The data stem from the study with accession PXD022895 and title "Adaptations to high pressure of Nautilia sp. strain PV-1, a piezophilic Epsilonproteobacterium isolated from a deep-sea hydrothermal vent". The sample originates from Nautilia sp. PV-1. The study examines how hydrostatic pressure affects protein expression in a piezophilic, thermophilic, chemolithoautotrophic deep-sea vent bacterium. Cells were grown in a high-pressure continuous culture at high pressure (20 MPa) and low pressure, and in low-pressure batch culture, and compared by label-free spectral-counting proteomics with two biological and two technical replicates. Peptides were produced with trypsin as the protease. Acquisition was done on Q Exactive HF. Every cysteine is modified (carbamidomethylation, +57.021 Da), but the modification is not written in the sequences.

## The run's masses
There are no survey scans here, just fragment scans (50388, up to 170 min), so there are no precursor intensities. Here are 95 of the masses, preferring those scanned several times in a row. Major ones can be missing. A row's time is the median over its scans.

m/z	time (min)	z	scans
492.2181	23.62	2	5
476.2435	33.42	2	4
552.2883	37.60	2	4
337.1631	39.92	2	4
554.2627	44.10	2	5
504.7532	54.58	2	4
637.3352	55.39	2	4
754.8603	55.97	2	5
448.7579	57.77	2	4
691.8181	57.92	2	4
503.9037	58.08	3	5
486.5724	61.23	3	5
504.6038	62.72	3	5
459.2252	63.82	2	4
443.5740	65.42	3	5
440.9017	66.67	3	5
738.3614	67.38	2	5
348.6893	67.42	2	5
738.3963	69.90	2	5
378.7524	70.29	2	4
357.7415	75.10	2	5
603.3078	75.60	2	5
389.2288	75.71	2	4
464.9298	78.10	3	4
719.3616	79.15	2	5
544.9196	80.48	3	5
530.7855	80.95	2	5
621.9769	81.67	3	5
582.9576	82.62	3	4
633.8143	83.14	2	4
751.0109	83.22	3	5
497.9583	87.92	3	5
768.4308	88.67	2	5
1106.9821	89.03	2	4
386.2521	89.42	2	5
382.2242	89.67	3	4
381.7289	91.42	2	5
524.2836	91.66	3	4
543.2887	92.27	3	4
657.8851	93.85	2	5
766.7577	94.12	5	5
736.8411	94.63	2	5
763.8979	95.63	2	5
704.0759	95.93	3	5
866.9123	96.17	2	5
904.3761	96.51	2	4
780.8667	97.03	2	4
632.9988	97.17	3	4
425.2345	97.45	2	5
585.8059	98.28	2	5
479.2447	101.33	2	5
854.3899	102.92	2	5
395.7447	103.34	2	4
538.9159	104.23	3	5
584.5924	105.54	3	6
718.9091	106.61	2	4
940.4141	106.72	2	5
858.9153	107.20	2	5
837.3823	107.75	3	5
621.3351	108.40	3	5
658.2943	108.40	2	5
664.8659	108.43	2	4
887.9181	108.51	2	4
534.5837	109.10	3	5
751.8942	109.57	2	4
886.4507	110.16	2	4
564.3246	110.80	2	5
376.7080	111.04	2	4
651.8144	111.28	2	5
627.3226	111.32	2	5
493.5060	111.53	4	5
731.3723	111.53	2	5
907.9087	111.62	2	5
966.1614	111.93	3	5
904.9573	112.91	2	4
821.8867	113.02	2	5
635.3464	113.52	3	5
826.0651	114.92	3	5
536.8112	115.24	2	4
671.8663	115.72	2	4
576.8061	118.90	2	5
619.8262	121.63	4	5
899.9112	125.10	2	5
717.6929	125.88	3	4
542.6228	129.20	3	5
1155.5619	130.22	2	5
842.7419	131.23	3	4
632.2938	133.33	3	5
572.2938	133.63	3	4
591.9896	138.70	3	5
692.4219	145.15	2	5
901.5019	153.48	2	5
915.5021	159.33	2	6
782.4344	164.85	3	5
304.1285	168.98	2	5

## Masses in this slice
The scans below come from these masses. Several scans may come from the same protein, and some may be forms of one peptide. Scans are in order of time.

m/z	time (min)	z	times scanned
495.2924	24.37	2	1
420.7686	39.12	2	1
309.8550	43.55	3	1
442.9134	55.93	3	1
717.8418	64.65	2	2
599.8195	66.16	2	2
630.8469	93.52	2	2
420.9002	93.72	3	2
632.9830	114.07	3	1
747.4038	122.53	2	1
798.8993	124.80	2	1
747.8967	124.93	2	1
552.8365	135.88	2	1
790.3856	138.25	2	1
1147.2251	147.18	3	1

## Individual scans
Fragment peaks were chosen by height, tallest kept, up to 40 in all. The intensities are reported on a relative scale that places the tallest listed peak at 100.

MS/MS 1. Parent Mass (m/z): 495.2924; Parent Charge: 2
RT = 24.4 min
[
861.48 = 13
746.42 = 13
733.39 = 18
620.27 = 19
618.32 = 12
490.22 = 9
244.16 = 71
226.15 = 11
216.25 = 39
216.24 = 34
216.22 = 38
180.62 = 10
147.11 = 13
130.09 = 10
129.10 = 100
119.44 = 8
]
Interpretation: KKAEAFAPK (good, 95%)
Source protein: Trigger factor (tig, B9L6X4, Nautilia profundicola)
Assignments: 147.11 -> y(1), 244.16 -> y(2), 733.39 -> y(7), 861.48 -> y(8), 746.42 -> b(7), 129.10 -> y(1)-H2O, 130.09 -> y(1)-NH3, 226.15 -> y(2)-H2O

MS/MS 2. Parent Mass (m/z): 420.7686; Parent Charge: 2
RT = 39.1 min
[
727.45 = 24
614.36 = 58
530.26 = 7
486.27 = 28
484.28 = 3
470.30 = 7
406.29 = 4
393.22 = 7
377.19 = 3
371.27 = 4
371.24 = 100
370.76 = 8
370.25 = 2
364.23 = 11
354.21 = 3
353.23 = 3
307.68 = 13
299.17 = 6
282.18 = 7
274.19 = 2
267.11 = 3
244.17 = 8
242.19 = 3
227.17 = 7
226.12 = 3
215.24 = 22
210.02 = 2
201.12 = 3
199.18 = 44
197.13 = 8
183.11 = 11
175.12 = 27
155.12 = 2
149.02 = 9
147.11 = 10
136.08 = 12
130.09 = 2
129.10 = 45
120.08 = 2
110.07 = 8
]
Interpretation: ILKDPVR (firm, 99%)
Source protein: Ancillary SecYEG translocon subunit/Cell division coordinator CpoB TPR domain-containing protein (NAMH_0618, B9L8S6, Nautilia profundicola)
Assignments: 175.12 -> y(1), 274.19 -> y(2), 371.24 -> y(3), 486.27 -> y(4), 614.36 -> y(5), 307.68 -> y(5)²⁺, 727.45 -> y(6), 364.23 -> y(6)²⁺, 227.17 -> b(2), 470.30 -> b(4), 353.23 -> y(3)-H2O, 354.21 -> y(3)-NH3, 299.17 -> y(5)-NH3²⁺, 199.18 -> a(2), 197.13 -> internal PV, 242.19 -> internal LK

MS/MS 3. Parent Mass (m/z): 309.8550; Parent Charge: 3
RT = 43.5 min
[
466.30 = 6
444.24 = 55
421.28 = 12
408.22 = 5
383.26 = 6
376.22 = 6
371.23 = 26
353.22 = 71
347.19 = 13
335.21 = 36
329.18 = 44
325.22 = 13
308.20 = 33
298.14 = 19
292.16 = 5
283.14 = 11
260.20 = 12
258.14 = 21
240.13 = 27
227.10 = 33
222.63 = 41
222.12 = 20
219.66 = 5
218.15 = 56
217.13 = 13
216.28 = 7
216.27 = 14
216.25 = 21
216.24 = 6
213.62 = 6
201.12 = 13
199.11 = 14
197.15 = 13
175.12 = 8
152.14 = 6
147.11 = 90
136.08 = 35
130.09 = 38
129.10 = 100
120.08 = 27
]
Interpretation: EKLLPEAK (firm, 98%)
Source protein: Trigger factor (tig, B9L6X4, Nautilia profundicola)
Assignments: 147.11 -> y(1), 218.15 -> y(2), 347.19 -> y(3), 444.24 -> y(4), 222.63 -> y(4)²⁺, 258.14 -> b(2), 371.23 -> b(3), 129.10 -> y(1)-H2O, 130.09 -> y(1)-NH3, 201.12 -> y(2)-NH3, 329.18 -> y(3)-H2O, 213.62 -> y(4)-H2O²⁺, 240.13 -> b(2)-H2O, 353.22 -> b(3)-H2O, 466.30 -> b(4)-H2O, 199.11 -> internal PE-CO, 227.10 -> internal PE, 298.14 -> internal PEA

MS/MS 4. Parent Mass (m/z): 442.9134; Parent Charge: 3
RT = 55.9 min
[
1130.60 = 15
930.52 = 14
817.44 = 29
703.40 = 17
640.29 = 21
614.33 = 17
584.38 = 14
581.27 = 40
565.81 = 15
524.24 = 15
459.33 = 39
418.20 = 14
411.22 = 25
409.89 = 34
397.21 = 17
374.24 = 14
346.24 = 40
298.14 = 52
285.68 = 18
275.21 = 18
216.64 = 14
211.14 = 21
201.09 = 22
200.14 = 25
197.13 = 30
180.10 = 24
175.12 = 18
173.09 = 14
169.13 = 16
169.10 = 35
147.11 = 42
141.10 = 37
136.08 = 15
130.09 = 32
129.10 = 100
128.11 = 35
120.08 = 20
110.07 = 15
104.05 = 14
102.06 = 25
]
Interpretation: VPAEINDELAKK (firm, 99%)
Source protein: Trigger factor (tig, B9L6X4, Nautilia profundicola)
Assignments: 147.11 -> y(1), 275.21 -> y(2), 346.24 -> y(3), 459.33 -> y(4), 703.40 -> y(6), 817.44 -> y(7), 930.52 -> y(8), 1130.60 -> y(10), 565.81 -> y(10)²⁺, 614.33 -> y(11)²⁺, 409.89 -> y(11)³⁺, 197.13 -> b(2), 397.21 -> b(4), 129.10 -> y(1)-H2O, 130.09 -> y(1)-NH3, 285.68 -> y(5)-H2O²⁺, 169.13 -> a(2), 298.14 -> internal PAE, 411.22 -> internal PAEI, 640.29 -> internal PAEIND, 102.06 -> E immonium

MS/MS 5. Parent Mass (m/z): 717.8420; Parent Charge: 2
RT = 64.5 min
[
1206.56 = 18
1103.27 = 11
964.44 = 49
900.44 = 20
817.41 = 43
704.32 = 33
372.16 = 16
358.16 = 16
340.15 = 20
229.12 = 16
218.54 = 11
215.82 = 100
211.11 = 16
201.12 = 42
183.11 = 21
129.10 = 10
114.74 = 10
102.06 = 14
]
Interpretation: EVEIM[+15.9949]INN[+0.9840]EAQK (tentative, 45%) / EVEIM[+15.9949]IN[+0.9840]NEAQK (speculative, 35%) / EVEIM[+15.9949]INNEAQ[+0.9840]K (speculative, 10%)
These differ only in where the modification sits.
Source protein: Trigger factor (tig, B9L6X4, Nautilia profundicola)
Assignments (top candidate): 704.32 -> y(6), 817.41 -> y(7), 964.44 -> y(8), 1206.56 -> y(10), 229.12 -> b(2), 358.16 -> b(3), 129.10 -> y(1)-H2O, 900.44 -> y(8)-CH4SO, 211.11 -> b(2)-H2O, 340.15 -> b(3)-H2O, 102.06 -> a(1), 201.12 -> a(2)

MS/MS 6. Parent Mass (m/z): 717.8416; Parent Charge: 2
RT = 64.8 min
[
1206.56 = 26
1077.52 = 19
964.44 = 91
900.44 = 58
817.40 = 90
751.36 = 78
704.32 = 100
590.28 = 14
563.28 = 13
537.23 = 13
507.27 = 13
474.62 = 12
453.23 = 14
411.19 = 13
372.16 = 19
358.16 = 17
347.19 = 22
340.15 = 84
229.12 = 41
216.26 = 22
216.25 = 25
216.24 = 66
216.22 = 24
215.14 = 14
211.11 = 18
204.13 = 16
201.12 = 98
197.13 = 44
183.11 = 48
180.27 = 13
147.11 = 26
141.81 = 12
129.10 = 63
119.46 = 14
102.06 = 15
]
Interpretation: EVEIM[+15.9949]INNEAQ[+0.9840]K (good, 90%) / EVEIM[+15.9949]INN[+0.9840]EAQK (speculative, 10%)
These differ only in where the modification sits.
Source protein: Trigger factor (tig, B9L6X4, Nautilia profundicola)
Assignments (top candidate): 147.11 -> y(1), 347.19 -> y(3), 590.28 -> y(5), 704.32 -> y(6), 817.40 -> y(7), 964.44 -> y(8), 1077.52 -> y(9), 1206.56 -> y(10), 229.12 -> b(2), 358.16 -> b(3), 129.10 -> y(1)-H2O, 900.44 -> y(8)-CH4SO, 211.11 -> b(2)-H2O, 340.15 -> b(3)-H2O, 453.23 -> b(4)-H2O, 102.06 -> a(1), 201.12 -> a(2)

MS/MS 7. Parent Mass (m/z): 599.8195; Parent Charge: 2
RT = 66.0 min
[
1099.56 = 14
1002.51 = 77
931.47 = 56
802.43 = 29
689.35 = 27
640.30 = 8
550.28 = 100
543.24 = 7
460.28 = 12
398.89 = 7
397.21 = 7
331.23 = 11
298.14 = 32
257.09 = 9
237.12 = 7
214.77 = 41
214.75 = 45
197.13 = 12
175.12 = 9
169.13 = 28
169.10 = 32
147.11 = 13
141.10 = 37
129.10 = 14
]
Against scan 4, the neutral mass is about 128.09 Da lighter. The peaks in common include scan 4's b(2), b(4) and y(1). Moved by the same mass, divided by the ion's charge: that scan's y(4) to 331.23 (y(3) here), y(7) to 689.35 (y(6) here), y(8) to 802.43 (y(7) here), y(10) to 1002.51 (y(9) here), y(11)²⁺ to 550.28 (y(10)²⁺ here).
Interpretation: VPAEINDELAK (firm, 99%)
Source protein: Trigger factor (tig, B9L6X4, Nautilia profundicola)
Assignments: 147.11 -> y(1), 331.23 -> y(3), 460.28 -> y(4), 689.35 -> y(6), 802.43 -> y(7), 931.47 -> y(8), 1002.51 -> y(9), 1099.56 -> y(10), 550.28 -> y(10)²⁺, 197.13 -> b(2), 397.21 -> b(4), 129.10 -> y(1)-H2O, 169.13 -> a(2), 141.10 -> internal PA-CO, 169.10 -> internal PA, 298.14 -> internal PAE, 640.30 -> internal PAEIND

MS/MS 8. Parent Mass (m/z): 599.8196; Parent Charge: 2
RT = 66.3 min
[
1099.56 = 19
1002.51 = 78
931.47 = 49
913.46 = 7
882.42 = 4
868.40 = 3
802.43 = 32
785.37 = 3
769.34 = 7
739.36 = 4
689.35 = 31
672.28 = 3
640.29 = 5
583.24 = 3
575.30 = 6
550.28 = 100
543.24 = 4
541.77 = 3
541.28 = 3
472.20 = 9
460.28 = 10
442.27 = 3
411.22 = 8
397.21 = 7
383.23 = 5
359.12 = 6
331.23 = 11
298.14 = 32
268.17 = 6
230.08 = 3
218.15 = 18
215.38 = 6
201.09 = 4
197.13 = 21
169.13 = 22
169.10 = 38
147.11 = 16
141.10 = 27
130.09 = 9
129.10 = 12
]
Same precursor as scan 7 and at about the same time. Shared peaks include that scan's y(3), y(4), y(6), y(7), y(8), y(9), y(10) and y(10)²⁺.
Interpretation: VPAEINDELAK (firm, 99%)
Source protein: Trigger factor (tig, B9L6X4, Nautilia profundicola)
Assignments: 147.11 -> y(1), 218.15 -> y(2), 331.23 -> y(3), 460.28 -> y(4), 575.30 -> y(5), 689.35 -> y(6), 802.43 -> y(7), 931.47 -> y(8), 1002.51 -> y(9), 1099.56 -> y(10), 550.28 -> y(10)²⁺, 197.13 -> b(2), 268.17 -> b(3), 397.21 -> b(4), 739.36 -> b(7), 868.40 -> b(8), 129.10 -> y(1)-H2O, 130.09 -> y(1)-NH3, 442.27 -> y(4)-H2O, 913.46 -> y(8)-H2O, 541.28 -> y(10)-H2O²⁺, 541.77 -> y(10)-NH3²⁺, 169.13 -> a(2), 141.10 -> internal PA-CO, 169.10 -> internal PA, 201.09 -> internal AE, 230.08 -> internal ND, 298.14 -> internal PAE, 359.12 -> internal NDE, 411.22 -> internal PAEI, 472.20 -> internal EIND, 640.29 -> internal PAEIND

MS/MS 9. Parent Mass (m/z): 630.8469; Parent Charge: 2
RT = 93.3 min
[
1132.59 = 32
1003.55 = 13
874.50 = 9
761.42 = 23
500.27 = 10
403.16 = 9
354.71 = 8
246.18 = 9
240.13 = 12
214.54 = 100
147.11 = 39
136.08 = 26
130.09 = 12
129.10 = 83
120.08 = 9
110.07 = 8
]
Interpretation: KEEILECLVK (firm, 99%)
Source protein: Trigger factor (tig, B9L6X4, Nautilia profundicola)
Assignments: 147.11 -> y(1), 246.18 -> y(2), 761.42 -> y(6), 874.50 -> y(7), 1003.55 -> y(8), 1132.59 -> y(9), 500.27 -> b(4), 129.10 -> y(1)-H2O, 130.09 -> y(1)-NH3, 240.13 -> b(2)-H2O, 403.16 -> internal LEC

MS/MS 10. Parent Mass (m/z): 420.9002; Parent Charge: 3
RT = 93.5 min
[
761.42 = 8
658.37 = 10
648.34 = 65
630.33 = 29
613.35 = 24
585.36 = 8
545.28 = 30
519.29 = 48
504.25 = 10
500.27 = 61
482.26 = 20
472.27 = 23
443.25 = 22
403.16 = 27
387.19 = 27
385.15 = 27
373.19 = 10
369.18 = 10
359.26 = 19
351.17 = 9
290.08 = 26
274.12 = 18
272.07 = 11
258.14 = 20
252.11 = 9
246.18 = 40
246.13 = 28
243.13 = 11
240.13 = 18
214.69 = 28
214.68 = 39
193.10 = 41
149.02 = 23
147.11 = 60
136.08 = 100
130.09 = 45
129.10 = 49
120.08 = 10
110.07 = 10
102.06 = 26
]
The same neutral mass as scan 9, in a different charge state and at about the same time. Shared peaks include scan 9's b(4), y(1), y(2) and y(6).
Interpretation: KEEILECLVK (firm, 99%)
Source protein: Trigger factor (tig, B9L6X4, Nautilia profundicola)
Assignments: 147.11 -> y(1), 246.18 -> y(2), 359.26 -> y(3), 519.29 -> y(4), 648.34 -> y(5), 761.42 -> y(6), 258.14 -> b(2), 387.19 -> b(3), 500.27 -> b(4), 613.35 -> b(5), 129.10 -> y(1)-H2O, 130.09 -> y(1)-NH3, 630.33 -> y(5)-H2O, 240.13 -> b(2)-H2O, 369.18 -> b(3)-H2O, 482.26 -> b(4)-H2O, 472.27 -> a(4), 585.36 -> a(5), 243.13 -> internal EI, 246.13 -> internal CL-CO, 272.07 -> internal EC-H2O, 274.12 -> internal CL, 290.08 -> internal EC, 373.19 -> internal CLV, 385.15 -> internal LEC-H2O, 403.16 -> internal LEC, 102.06 -> E immonium

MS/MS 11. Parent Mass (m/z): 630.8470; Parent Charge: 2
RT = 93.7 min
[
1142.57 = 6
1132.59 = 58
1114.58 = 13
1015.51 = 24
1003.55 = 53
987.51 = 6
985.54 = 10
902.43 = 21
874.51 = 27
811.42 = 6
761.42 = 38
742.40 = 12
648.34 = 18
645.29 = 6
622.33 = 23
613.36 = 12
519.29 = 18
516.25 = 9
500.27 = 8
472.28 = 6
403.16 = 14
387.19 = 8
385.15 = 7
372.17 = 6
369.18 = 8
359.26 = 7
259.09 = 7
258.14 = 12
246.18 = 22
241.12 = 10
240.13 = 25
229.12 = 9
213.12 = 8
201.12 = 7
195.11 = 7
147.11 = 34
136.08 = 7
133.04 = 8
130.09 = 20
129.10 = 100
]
Same precursor as scan 9 and at about the same time. Shared peaks include that scan's b(4), y(1), y(2), y(6), y(7), y(8) and y(9).
Interpretation: KEEILECLVK (firm, 99%)
Source protein: Trigger factor (tig, B9L6X4, Nautilia profundicola)
Assignments: 147.11 -> y(1), 246.18 -> y(2), 359.26 -> y(3), 519.29 -> y(4), 648.34 -> y(5), 761.42 -> y(6), 874.51 -> y(7), 1003.55 -> y(8), 1132.59 -> y(9), 258.14 -> b(2), 387.19 -> b(3), 500.27 -> b(4), 613.36 -> b(5), 742.40 -> b(6), 902.43 -> b(7), 1015.51 -> b(8), 1114.58 -> b(9), 129.10 -> y(1)-H2O, 130.09 -> y(1)-NH3, 985.54 -> y(8)-H2O, 240.13 -> b(2)-H2O, 241.12 -> b(2)-NH3, 369.18 -> b(3)-H2O, 472.28 -> a(4), 987.51 -> a(8), 622.33 -> parent-NH3²⁺, 259.09 -> internal EE, 372.17 -> internal EEI, 385.15 -> internal LEC-H2O, 403.16 -> internal LEC, 516.25 -> internal ILEC, 133.04 -> C(cam) immonium

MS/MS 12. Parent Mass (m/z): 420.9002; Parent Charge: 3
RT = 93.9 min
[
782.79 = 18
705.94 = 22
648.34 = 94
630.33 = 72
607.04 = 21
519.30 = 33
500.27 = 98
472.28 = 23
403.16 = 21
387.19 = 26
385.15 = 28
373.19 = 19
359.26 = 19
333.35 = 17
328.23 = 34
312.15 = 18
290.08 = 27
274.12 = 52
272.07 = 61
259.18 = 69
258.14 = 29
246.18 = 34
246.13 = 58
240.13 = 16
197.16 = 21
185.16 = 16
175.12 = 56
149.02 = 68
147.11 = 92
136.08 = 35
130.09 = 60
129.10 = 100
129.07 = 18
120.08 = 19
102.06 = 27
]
The same precursor as scan 10 and at about the same time. Shared peaks include that scan's b(2), b(3), b(4), y(1), y(2), y(3), y(4) and y(5).
Interpretation: KEEILECLVK (firm, 99%)
Source protein: Trigger factor (tig, B9L6X4, Nautilia profundicola)
Assignments: 147.11 -> y(1), 246.18 -> y(2), 359.26 -> y(3), 519.30 -> y(4), 648.34 -> y(5), 258.14 -> b(2), 387.19 -> b(3), 500.27 -> b(4), 129.10 -> y(1)-H2O, 130.09 -> y(1)-NH3, 630.33 -> y(5)-H2O, 240.13 -> b(2)-H2O, 472.28 -> a(4), 246.13 -> internal CL-CO, 272.07 -> internal EC-H2O, 274.12 -> internal CL, 290.08 -> internal EC, 373.19 -> internal CLV, 385.15 -> internal LEC-H2O, 403.16 -> internal LEC, 102.06 -> E immonium

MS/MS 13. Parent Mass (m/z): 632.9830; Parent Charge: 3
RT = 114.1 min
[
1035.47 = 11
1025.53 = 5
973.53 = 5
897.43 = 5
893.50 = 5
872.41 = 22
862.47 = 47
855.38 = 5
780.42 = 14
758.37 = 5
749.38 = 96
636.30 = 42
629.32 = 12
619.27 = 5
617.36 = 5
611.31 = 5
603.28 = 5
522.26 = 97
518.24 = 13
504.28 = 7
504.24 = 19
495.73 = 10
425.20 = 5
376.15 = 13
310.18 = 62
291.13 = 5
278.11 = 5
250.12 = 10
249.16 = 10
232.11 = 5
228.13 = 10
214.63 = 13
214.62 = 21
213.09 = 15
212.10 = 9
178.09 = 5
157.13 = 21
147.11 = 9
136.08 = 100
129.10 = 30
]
Interpretation: GDKQSLENYLLNPDYK (firm, 99%)
Source protein: Ancillary SecYEG translocon subunit/Cell division coordinator CpoB TPR domain-containing protein (NAMH_0618, B9L8S6, Nautilia profundicola)
Assignments: 147.11 -> y(1), 310.18 -> y(2), 425.20 -> y(3), 522.26 -> y(4), 636.30 -> y(5), 749.38 -> y(6), 862.47 -> y(7), 1025.53 -> y(8), 629.32 -> b(6), 758.37 -> b(7), 872.41 -> b(8), 1035.47 -> b(9), 518.24 -> b(9)²⁺, 129.10 -> y(1)-H2O, 504.24 -> y(4)-H2O, 619.27 -> y(5)-NH3, 611.31 -> b(6)-H2O, 855.38 -> b(8)-NH3, 212.10 -> internal NP, 213.09 -> internal PD, 228.13 -> internal LN, 250.12 -> internal NY-CO, 278.11 -> internal NY, 376.15 -> internal PDY, 136.08 -> Y immonium

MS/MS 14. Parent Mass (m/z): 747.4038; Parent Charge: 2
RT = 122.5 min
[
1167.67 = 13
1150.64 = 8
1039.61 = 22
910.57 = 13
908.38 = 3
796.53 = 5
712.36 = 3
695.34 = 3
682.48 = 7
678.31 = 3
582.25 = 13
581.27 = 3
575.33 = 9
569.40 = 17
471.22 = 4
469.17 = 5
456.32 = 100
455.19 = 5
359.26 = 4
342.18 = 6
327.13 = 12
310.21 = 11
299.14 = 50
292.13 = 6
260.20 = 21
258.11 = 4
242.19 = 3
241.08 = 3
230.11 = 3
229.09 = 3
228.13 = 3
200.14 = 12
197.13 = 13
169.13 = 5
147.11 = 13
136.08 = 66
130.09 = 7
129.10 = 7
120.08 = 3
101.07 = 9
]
Interpretation: YYQENNLLPVIK (firm, 99%)
Source protein: Trigger factor (tig, B9L6X4, Nautilia profundicola)
Assignments: 147.11 -> y(1), 260.20 -> y(2), 359.26 -> y(3), 456.32 -> y(4), 569.40 -> y(5), 682.48 -> y(6), 796.53 -> y(7), 910.57 -> y(8), 1039.61 -> y(9), 1167.67 -> y(10), 327.13 -> b(2), 455.19 -> b(3), 129.10 -> y(1)-H2O, 130.09 -> y(1)-NH3, 242.19 -> y(2)-H2O, 1150.64 -> y(10)-NH3, 575.33 -> y(10)-H2O²⁺, 908.38 -> b(7)-NH3, 299.14 -> a(2), 169.13 -> internal PV-CO, 197.13 -> internal PV, 200.14 -> internal NL-CO, 228.13 -> internal NL, 229.09 -> internal NN, 230.11 -> internal QE-CO, 258.11 -> internal QE, 292.13 -> internal YQ, 310.21 -> internal LPV, 342.18 -> internal NNL, 471.22 -> internal ENNL, 101.07 -> Q immonium, 136.08 -> Y immonium

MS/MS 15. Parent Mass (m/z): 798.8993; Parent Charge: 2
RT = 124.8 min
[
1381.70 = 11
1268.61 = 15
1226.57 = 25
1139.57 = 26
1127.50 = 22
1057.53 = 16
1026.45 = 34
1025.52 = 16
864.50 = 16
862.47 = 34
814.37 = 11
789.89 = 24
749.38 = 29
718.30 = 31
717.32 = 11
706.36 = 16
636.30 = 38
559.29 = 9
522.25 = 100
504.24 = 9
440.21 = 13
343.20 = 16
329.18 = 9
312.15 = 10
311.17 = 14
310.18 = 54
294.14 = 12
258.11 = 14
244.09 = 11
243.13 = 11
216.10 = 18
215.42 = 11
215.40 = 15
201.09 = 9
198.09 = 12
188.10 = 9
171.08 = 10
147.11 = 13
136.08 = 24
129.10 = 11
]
Compared with scan 13, the neutral mass is about 300.14 Da lighter. Shared peaks include that scan's y(1), y(2), y(4), y(5), y(6), y(7) and y(8). Shifted by that mass: scan 13's b(6) to 329.18 (b(3) here).
Interpretation: QSLENYLLNPDYK (firm, 99%)
Source protein: Ancillary SecYEG translocon subunit/Cell division coordinator CpoB TPR domain-containing protein (NAMH_0618, B9L8S6, Nautilia profundicola)
Assignments: 147.11 -> y(1), 310.18 -> y(2), 522.25 -> y(4), 636.30 -> y(5), 749.38 -> y(6), 862.47 -> y(7), 1025.52 -> y(8), 1139.57 -> y(9), 1268.61 -> y(10), 1381.70 -> y(11), 216.10 -> b(2), 329.18 -> b(3), 129.10 -> y(1)-H2O, 504.24 -> y(4)-H2O, 198.09 -> b(2)-H2O, 311.17 -> b(3)-H2O, 312.15 -> b(3)-NH3, 440.21 -> b(4)-H2O, 717.32 -> b(6)-H2O, 718.30 -> b(6)-NH3, 1057.53 -> b(9)-H2O, 188.10 -> a(2), 789.89 -> parent-H2O²⁺, 243.13 -> internal LE, 244.09 -> internal EN, 136.08 -> Y immonium

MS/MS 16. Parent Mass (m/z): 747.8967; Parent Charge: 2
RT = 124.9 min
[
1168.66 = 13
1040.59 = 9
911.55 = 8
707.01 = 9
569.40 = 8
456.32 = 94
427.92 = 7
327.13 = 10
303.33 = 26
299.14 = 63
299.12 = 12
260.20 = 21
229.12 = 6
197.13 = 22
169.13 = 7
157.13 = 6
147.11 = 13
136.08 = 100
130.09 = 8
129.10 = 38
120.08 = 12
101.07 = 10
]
Interpretation: YYQEN[+0.9840]NLLPVIK (tentative, 50%) / YYQENN[+0.9840]LLPVIK (tentative, 50%)
These differ only in where the modification sits.
Source protein: Trigger factor (tig, B9L6X4, Nautilia profundicola)
Assignments (top candidate): 147.11 -> y(1), 260.20 -> y(2), 456.32 -> y(4), 569.40 -> y(5), 911.55 -> y(8), 1040.59 -> y(9), 1168.66 -> y(10), 327.13 -> b(2), 129.10 -> y(1)-H2O, 130.09 -> y(1)-NH3, 299.14 -> a(2), 169.13 -> internal PV-CO, 197.13 -> internal PV, 101.07 -> Q immonium, 136.08 -> Y immonium

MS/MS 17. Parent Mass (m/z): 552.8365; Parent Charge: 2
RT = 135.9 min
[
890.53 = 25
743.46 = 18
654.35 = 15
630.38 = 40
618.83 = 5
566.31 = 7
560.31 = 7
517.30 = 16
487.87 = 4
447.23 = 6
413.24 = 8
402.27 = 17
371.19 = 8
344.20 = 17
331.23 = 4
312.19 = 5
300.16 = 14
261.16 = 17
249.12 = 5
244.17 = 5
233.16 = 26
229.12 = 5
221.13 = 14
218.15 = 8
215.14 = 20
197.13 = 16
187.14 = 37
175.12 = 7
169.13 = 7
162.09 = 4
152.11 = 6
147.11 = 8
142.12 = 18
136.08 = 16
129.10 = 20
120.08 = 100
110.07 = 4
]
Interpretation: LTFIIDAIAK (firm, 99%)
Source protein: Trigger factor (tig, B9L6X4, Nautilia profundicola)
Assignments: 147.11 -> y(1), 218.15 -> y(2), 331.23 -> y(3), 402.27 -> y(4), 517.30 -> y(5), 630.38 -> y(6), 743.46 -> y(7), 890.53 -> y(8), 215.14 -> b(2), 129.10 -> y(1)-H2O, 197.13 -> b(2)-H2O, 344.20 -> b(3)-H2O, 187.14 -> a(2), 221.13 -> internal TF-CO, 229.12 -> internal ID, 233.16 -> internal FI-CO, 249.12 -> internal TF, 261.16 -> internal FI, 300.16 -> internal IDA, 371.19 -> internal DAIA, 413.24 -> internal IIDA, 120.08 -> F immonium

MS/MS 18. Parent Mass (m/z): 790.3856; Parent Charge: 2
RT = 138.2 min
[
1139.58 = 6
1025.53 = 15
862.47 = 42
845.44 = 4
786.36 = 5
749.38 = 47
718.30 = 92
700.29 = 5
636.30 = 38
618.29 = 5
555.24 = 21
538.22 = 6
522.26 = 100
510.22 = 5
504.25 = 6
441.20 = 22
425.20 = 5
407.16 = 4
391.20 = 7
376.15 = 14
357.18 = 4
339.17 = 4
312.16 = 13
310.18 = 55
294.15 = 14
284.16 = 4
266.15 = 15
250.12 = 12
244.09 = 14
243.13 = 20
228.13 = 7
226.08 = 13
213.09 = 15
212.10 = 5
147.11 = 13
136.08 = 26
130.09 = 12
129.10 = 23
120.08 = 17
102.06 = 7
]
Compared with scan 15, this peptide measures about 17.03 Da lighter. Recurring here: scan 15's y(1), y(2), y(4), y(5), y(6), y(7), y(8) and y(9). Moved by the same mass: that scan's b(3) to 312.16.
Interpretation: [-17.0265]-QSLENYLLNPDYK (firm, 99%)
Source protein: Ancillary SecYEG translocon subunit/Cell division coordinator CpoB TPR domain-containing protein (NAMH_0618, B9L8S6, Nautilia profundicola)
Assignments: 147.11 -> y(1), 310.18 -> y(2), 425.20 -> y(3), 522.26 -> y(4), 636.30 -> y(5), 749.38 -> y(6), 862.47 -> y(7), 1025.53 -> y(8), 1139.58 -> y(9), 312.16 -> b(3), 441.20 -> b(4), 555.24 -> b(5), 718.30 -> b(6), 129.10 -> y(1)-H2O, 130.09 -> y(1)-NH3, 504.25 -> y(4)-H2O, 618.29 -> y(5)-H2O, 845.44 -> y(7)-NH3, 294.15 -> b(3)-H2O, 538.22 -> b(5)-NH3, 700.29 -> b(6)-H2O, 284.16 -> a(3), 212.10 -> internal NP, 213.09 -> internal PD, 226.08 -> internal EN-H2O, 228.13 -> internal LN, 243.13 -> internal LE, 244.09 -> internal EN, 339.17 -> internal LEN-H2O, 357.18 -> internal LEN, 376.15 -> internal PDY, 391.20 -> internal NYL, 407.16 -> internal ENY, 102.06 -> E immonium, 136.08 -> Y immonium

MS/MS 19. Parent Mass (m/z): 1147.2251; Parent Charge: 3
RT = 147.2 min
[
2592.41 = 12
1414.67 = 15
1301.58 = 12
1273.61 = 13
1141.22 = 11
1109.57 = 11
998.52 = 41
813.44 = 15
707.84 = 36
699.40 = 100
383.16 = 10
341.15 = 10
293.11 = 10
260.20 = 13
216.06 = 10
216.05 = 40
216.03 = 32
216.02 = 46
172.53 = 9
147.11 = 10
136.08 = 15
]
Interpretation: not identified

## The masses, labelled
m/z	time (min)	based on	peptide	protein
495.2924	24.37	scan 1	KKAEAFAPK	tig
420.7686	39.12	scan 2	ILKDPVR	Ancillary SecYEG translocon subunit/Cell division coordinator CpoB TPR domain-containing protein (B9L8S6)
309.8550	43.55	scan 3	EKLLPEAK	tig
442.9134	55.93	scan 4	VPAEINDELAKK	tig
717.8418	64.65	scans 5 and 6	EVEIM[+15.9949]INNEAQ[+0.9840]K (site uncertain)	tig
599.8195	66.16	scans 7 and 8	VPAEINDELAK	tig
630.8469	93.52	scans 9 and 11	KEEILECLVK	tig
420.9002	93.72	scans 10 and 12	KEEILECLVK	tig
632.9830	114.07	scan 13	GDKQSLENYLLNPDYK	Ancillary SecYEG translocon subunit/Cell division coordinator CpoB TPR domain-containing protein (B9L8S6)
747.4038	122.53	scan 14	YYQENNLLPVIK	tig
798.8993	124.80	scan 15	QSLENYLLNPDYK	Ancillary SecYEG translocon subunit/Cell division coordinator CpoB TPR domain-containing protein (B9L8S6)
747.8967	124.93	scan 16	YYQEN[+0.9840]NLLPVIK (site uncertain)	tig
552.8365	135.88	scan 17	LTFIIDAIAK	tig
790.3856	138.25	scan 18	[-17.0265]-QSLENYLLNPDYK	Ancillary SecYEG translocon subunit/Cell division coordinator CpoB TPR domain-containing protein (B9L8S6)
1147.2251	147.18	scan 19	unlabelled	-

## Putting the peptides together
- Scans 1, 3, 4, 5, 6, 7, 8, 9, 10, 11, 12, 14, 16 and 17: 8 peptides of Trigger factor (tig, B9L6X4, Nautilia profundicola). These scans cover residues 245-256, 280-298, 312-323, 344-351, 356-365 and 397-408 of its 428 residues.
- Scans 2, 13, 15 and 18: 3 peptides of Ancillary SecYEG translocon subunit/Cell division coordinator CpoB TPR domain-containing protein (NAMH_0618, B9L8S6, Nautilia profundicola). These scans cover residues 120-142 of its 185 residues.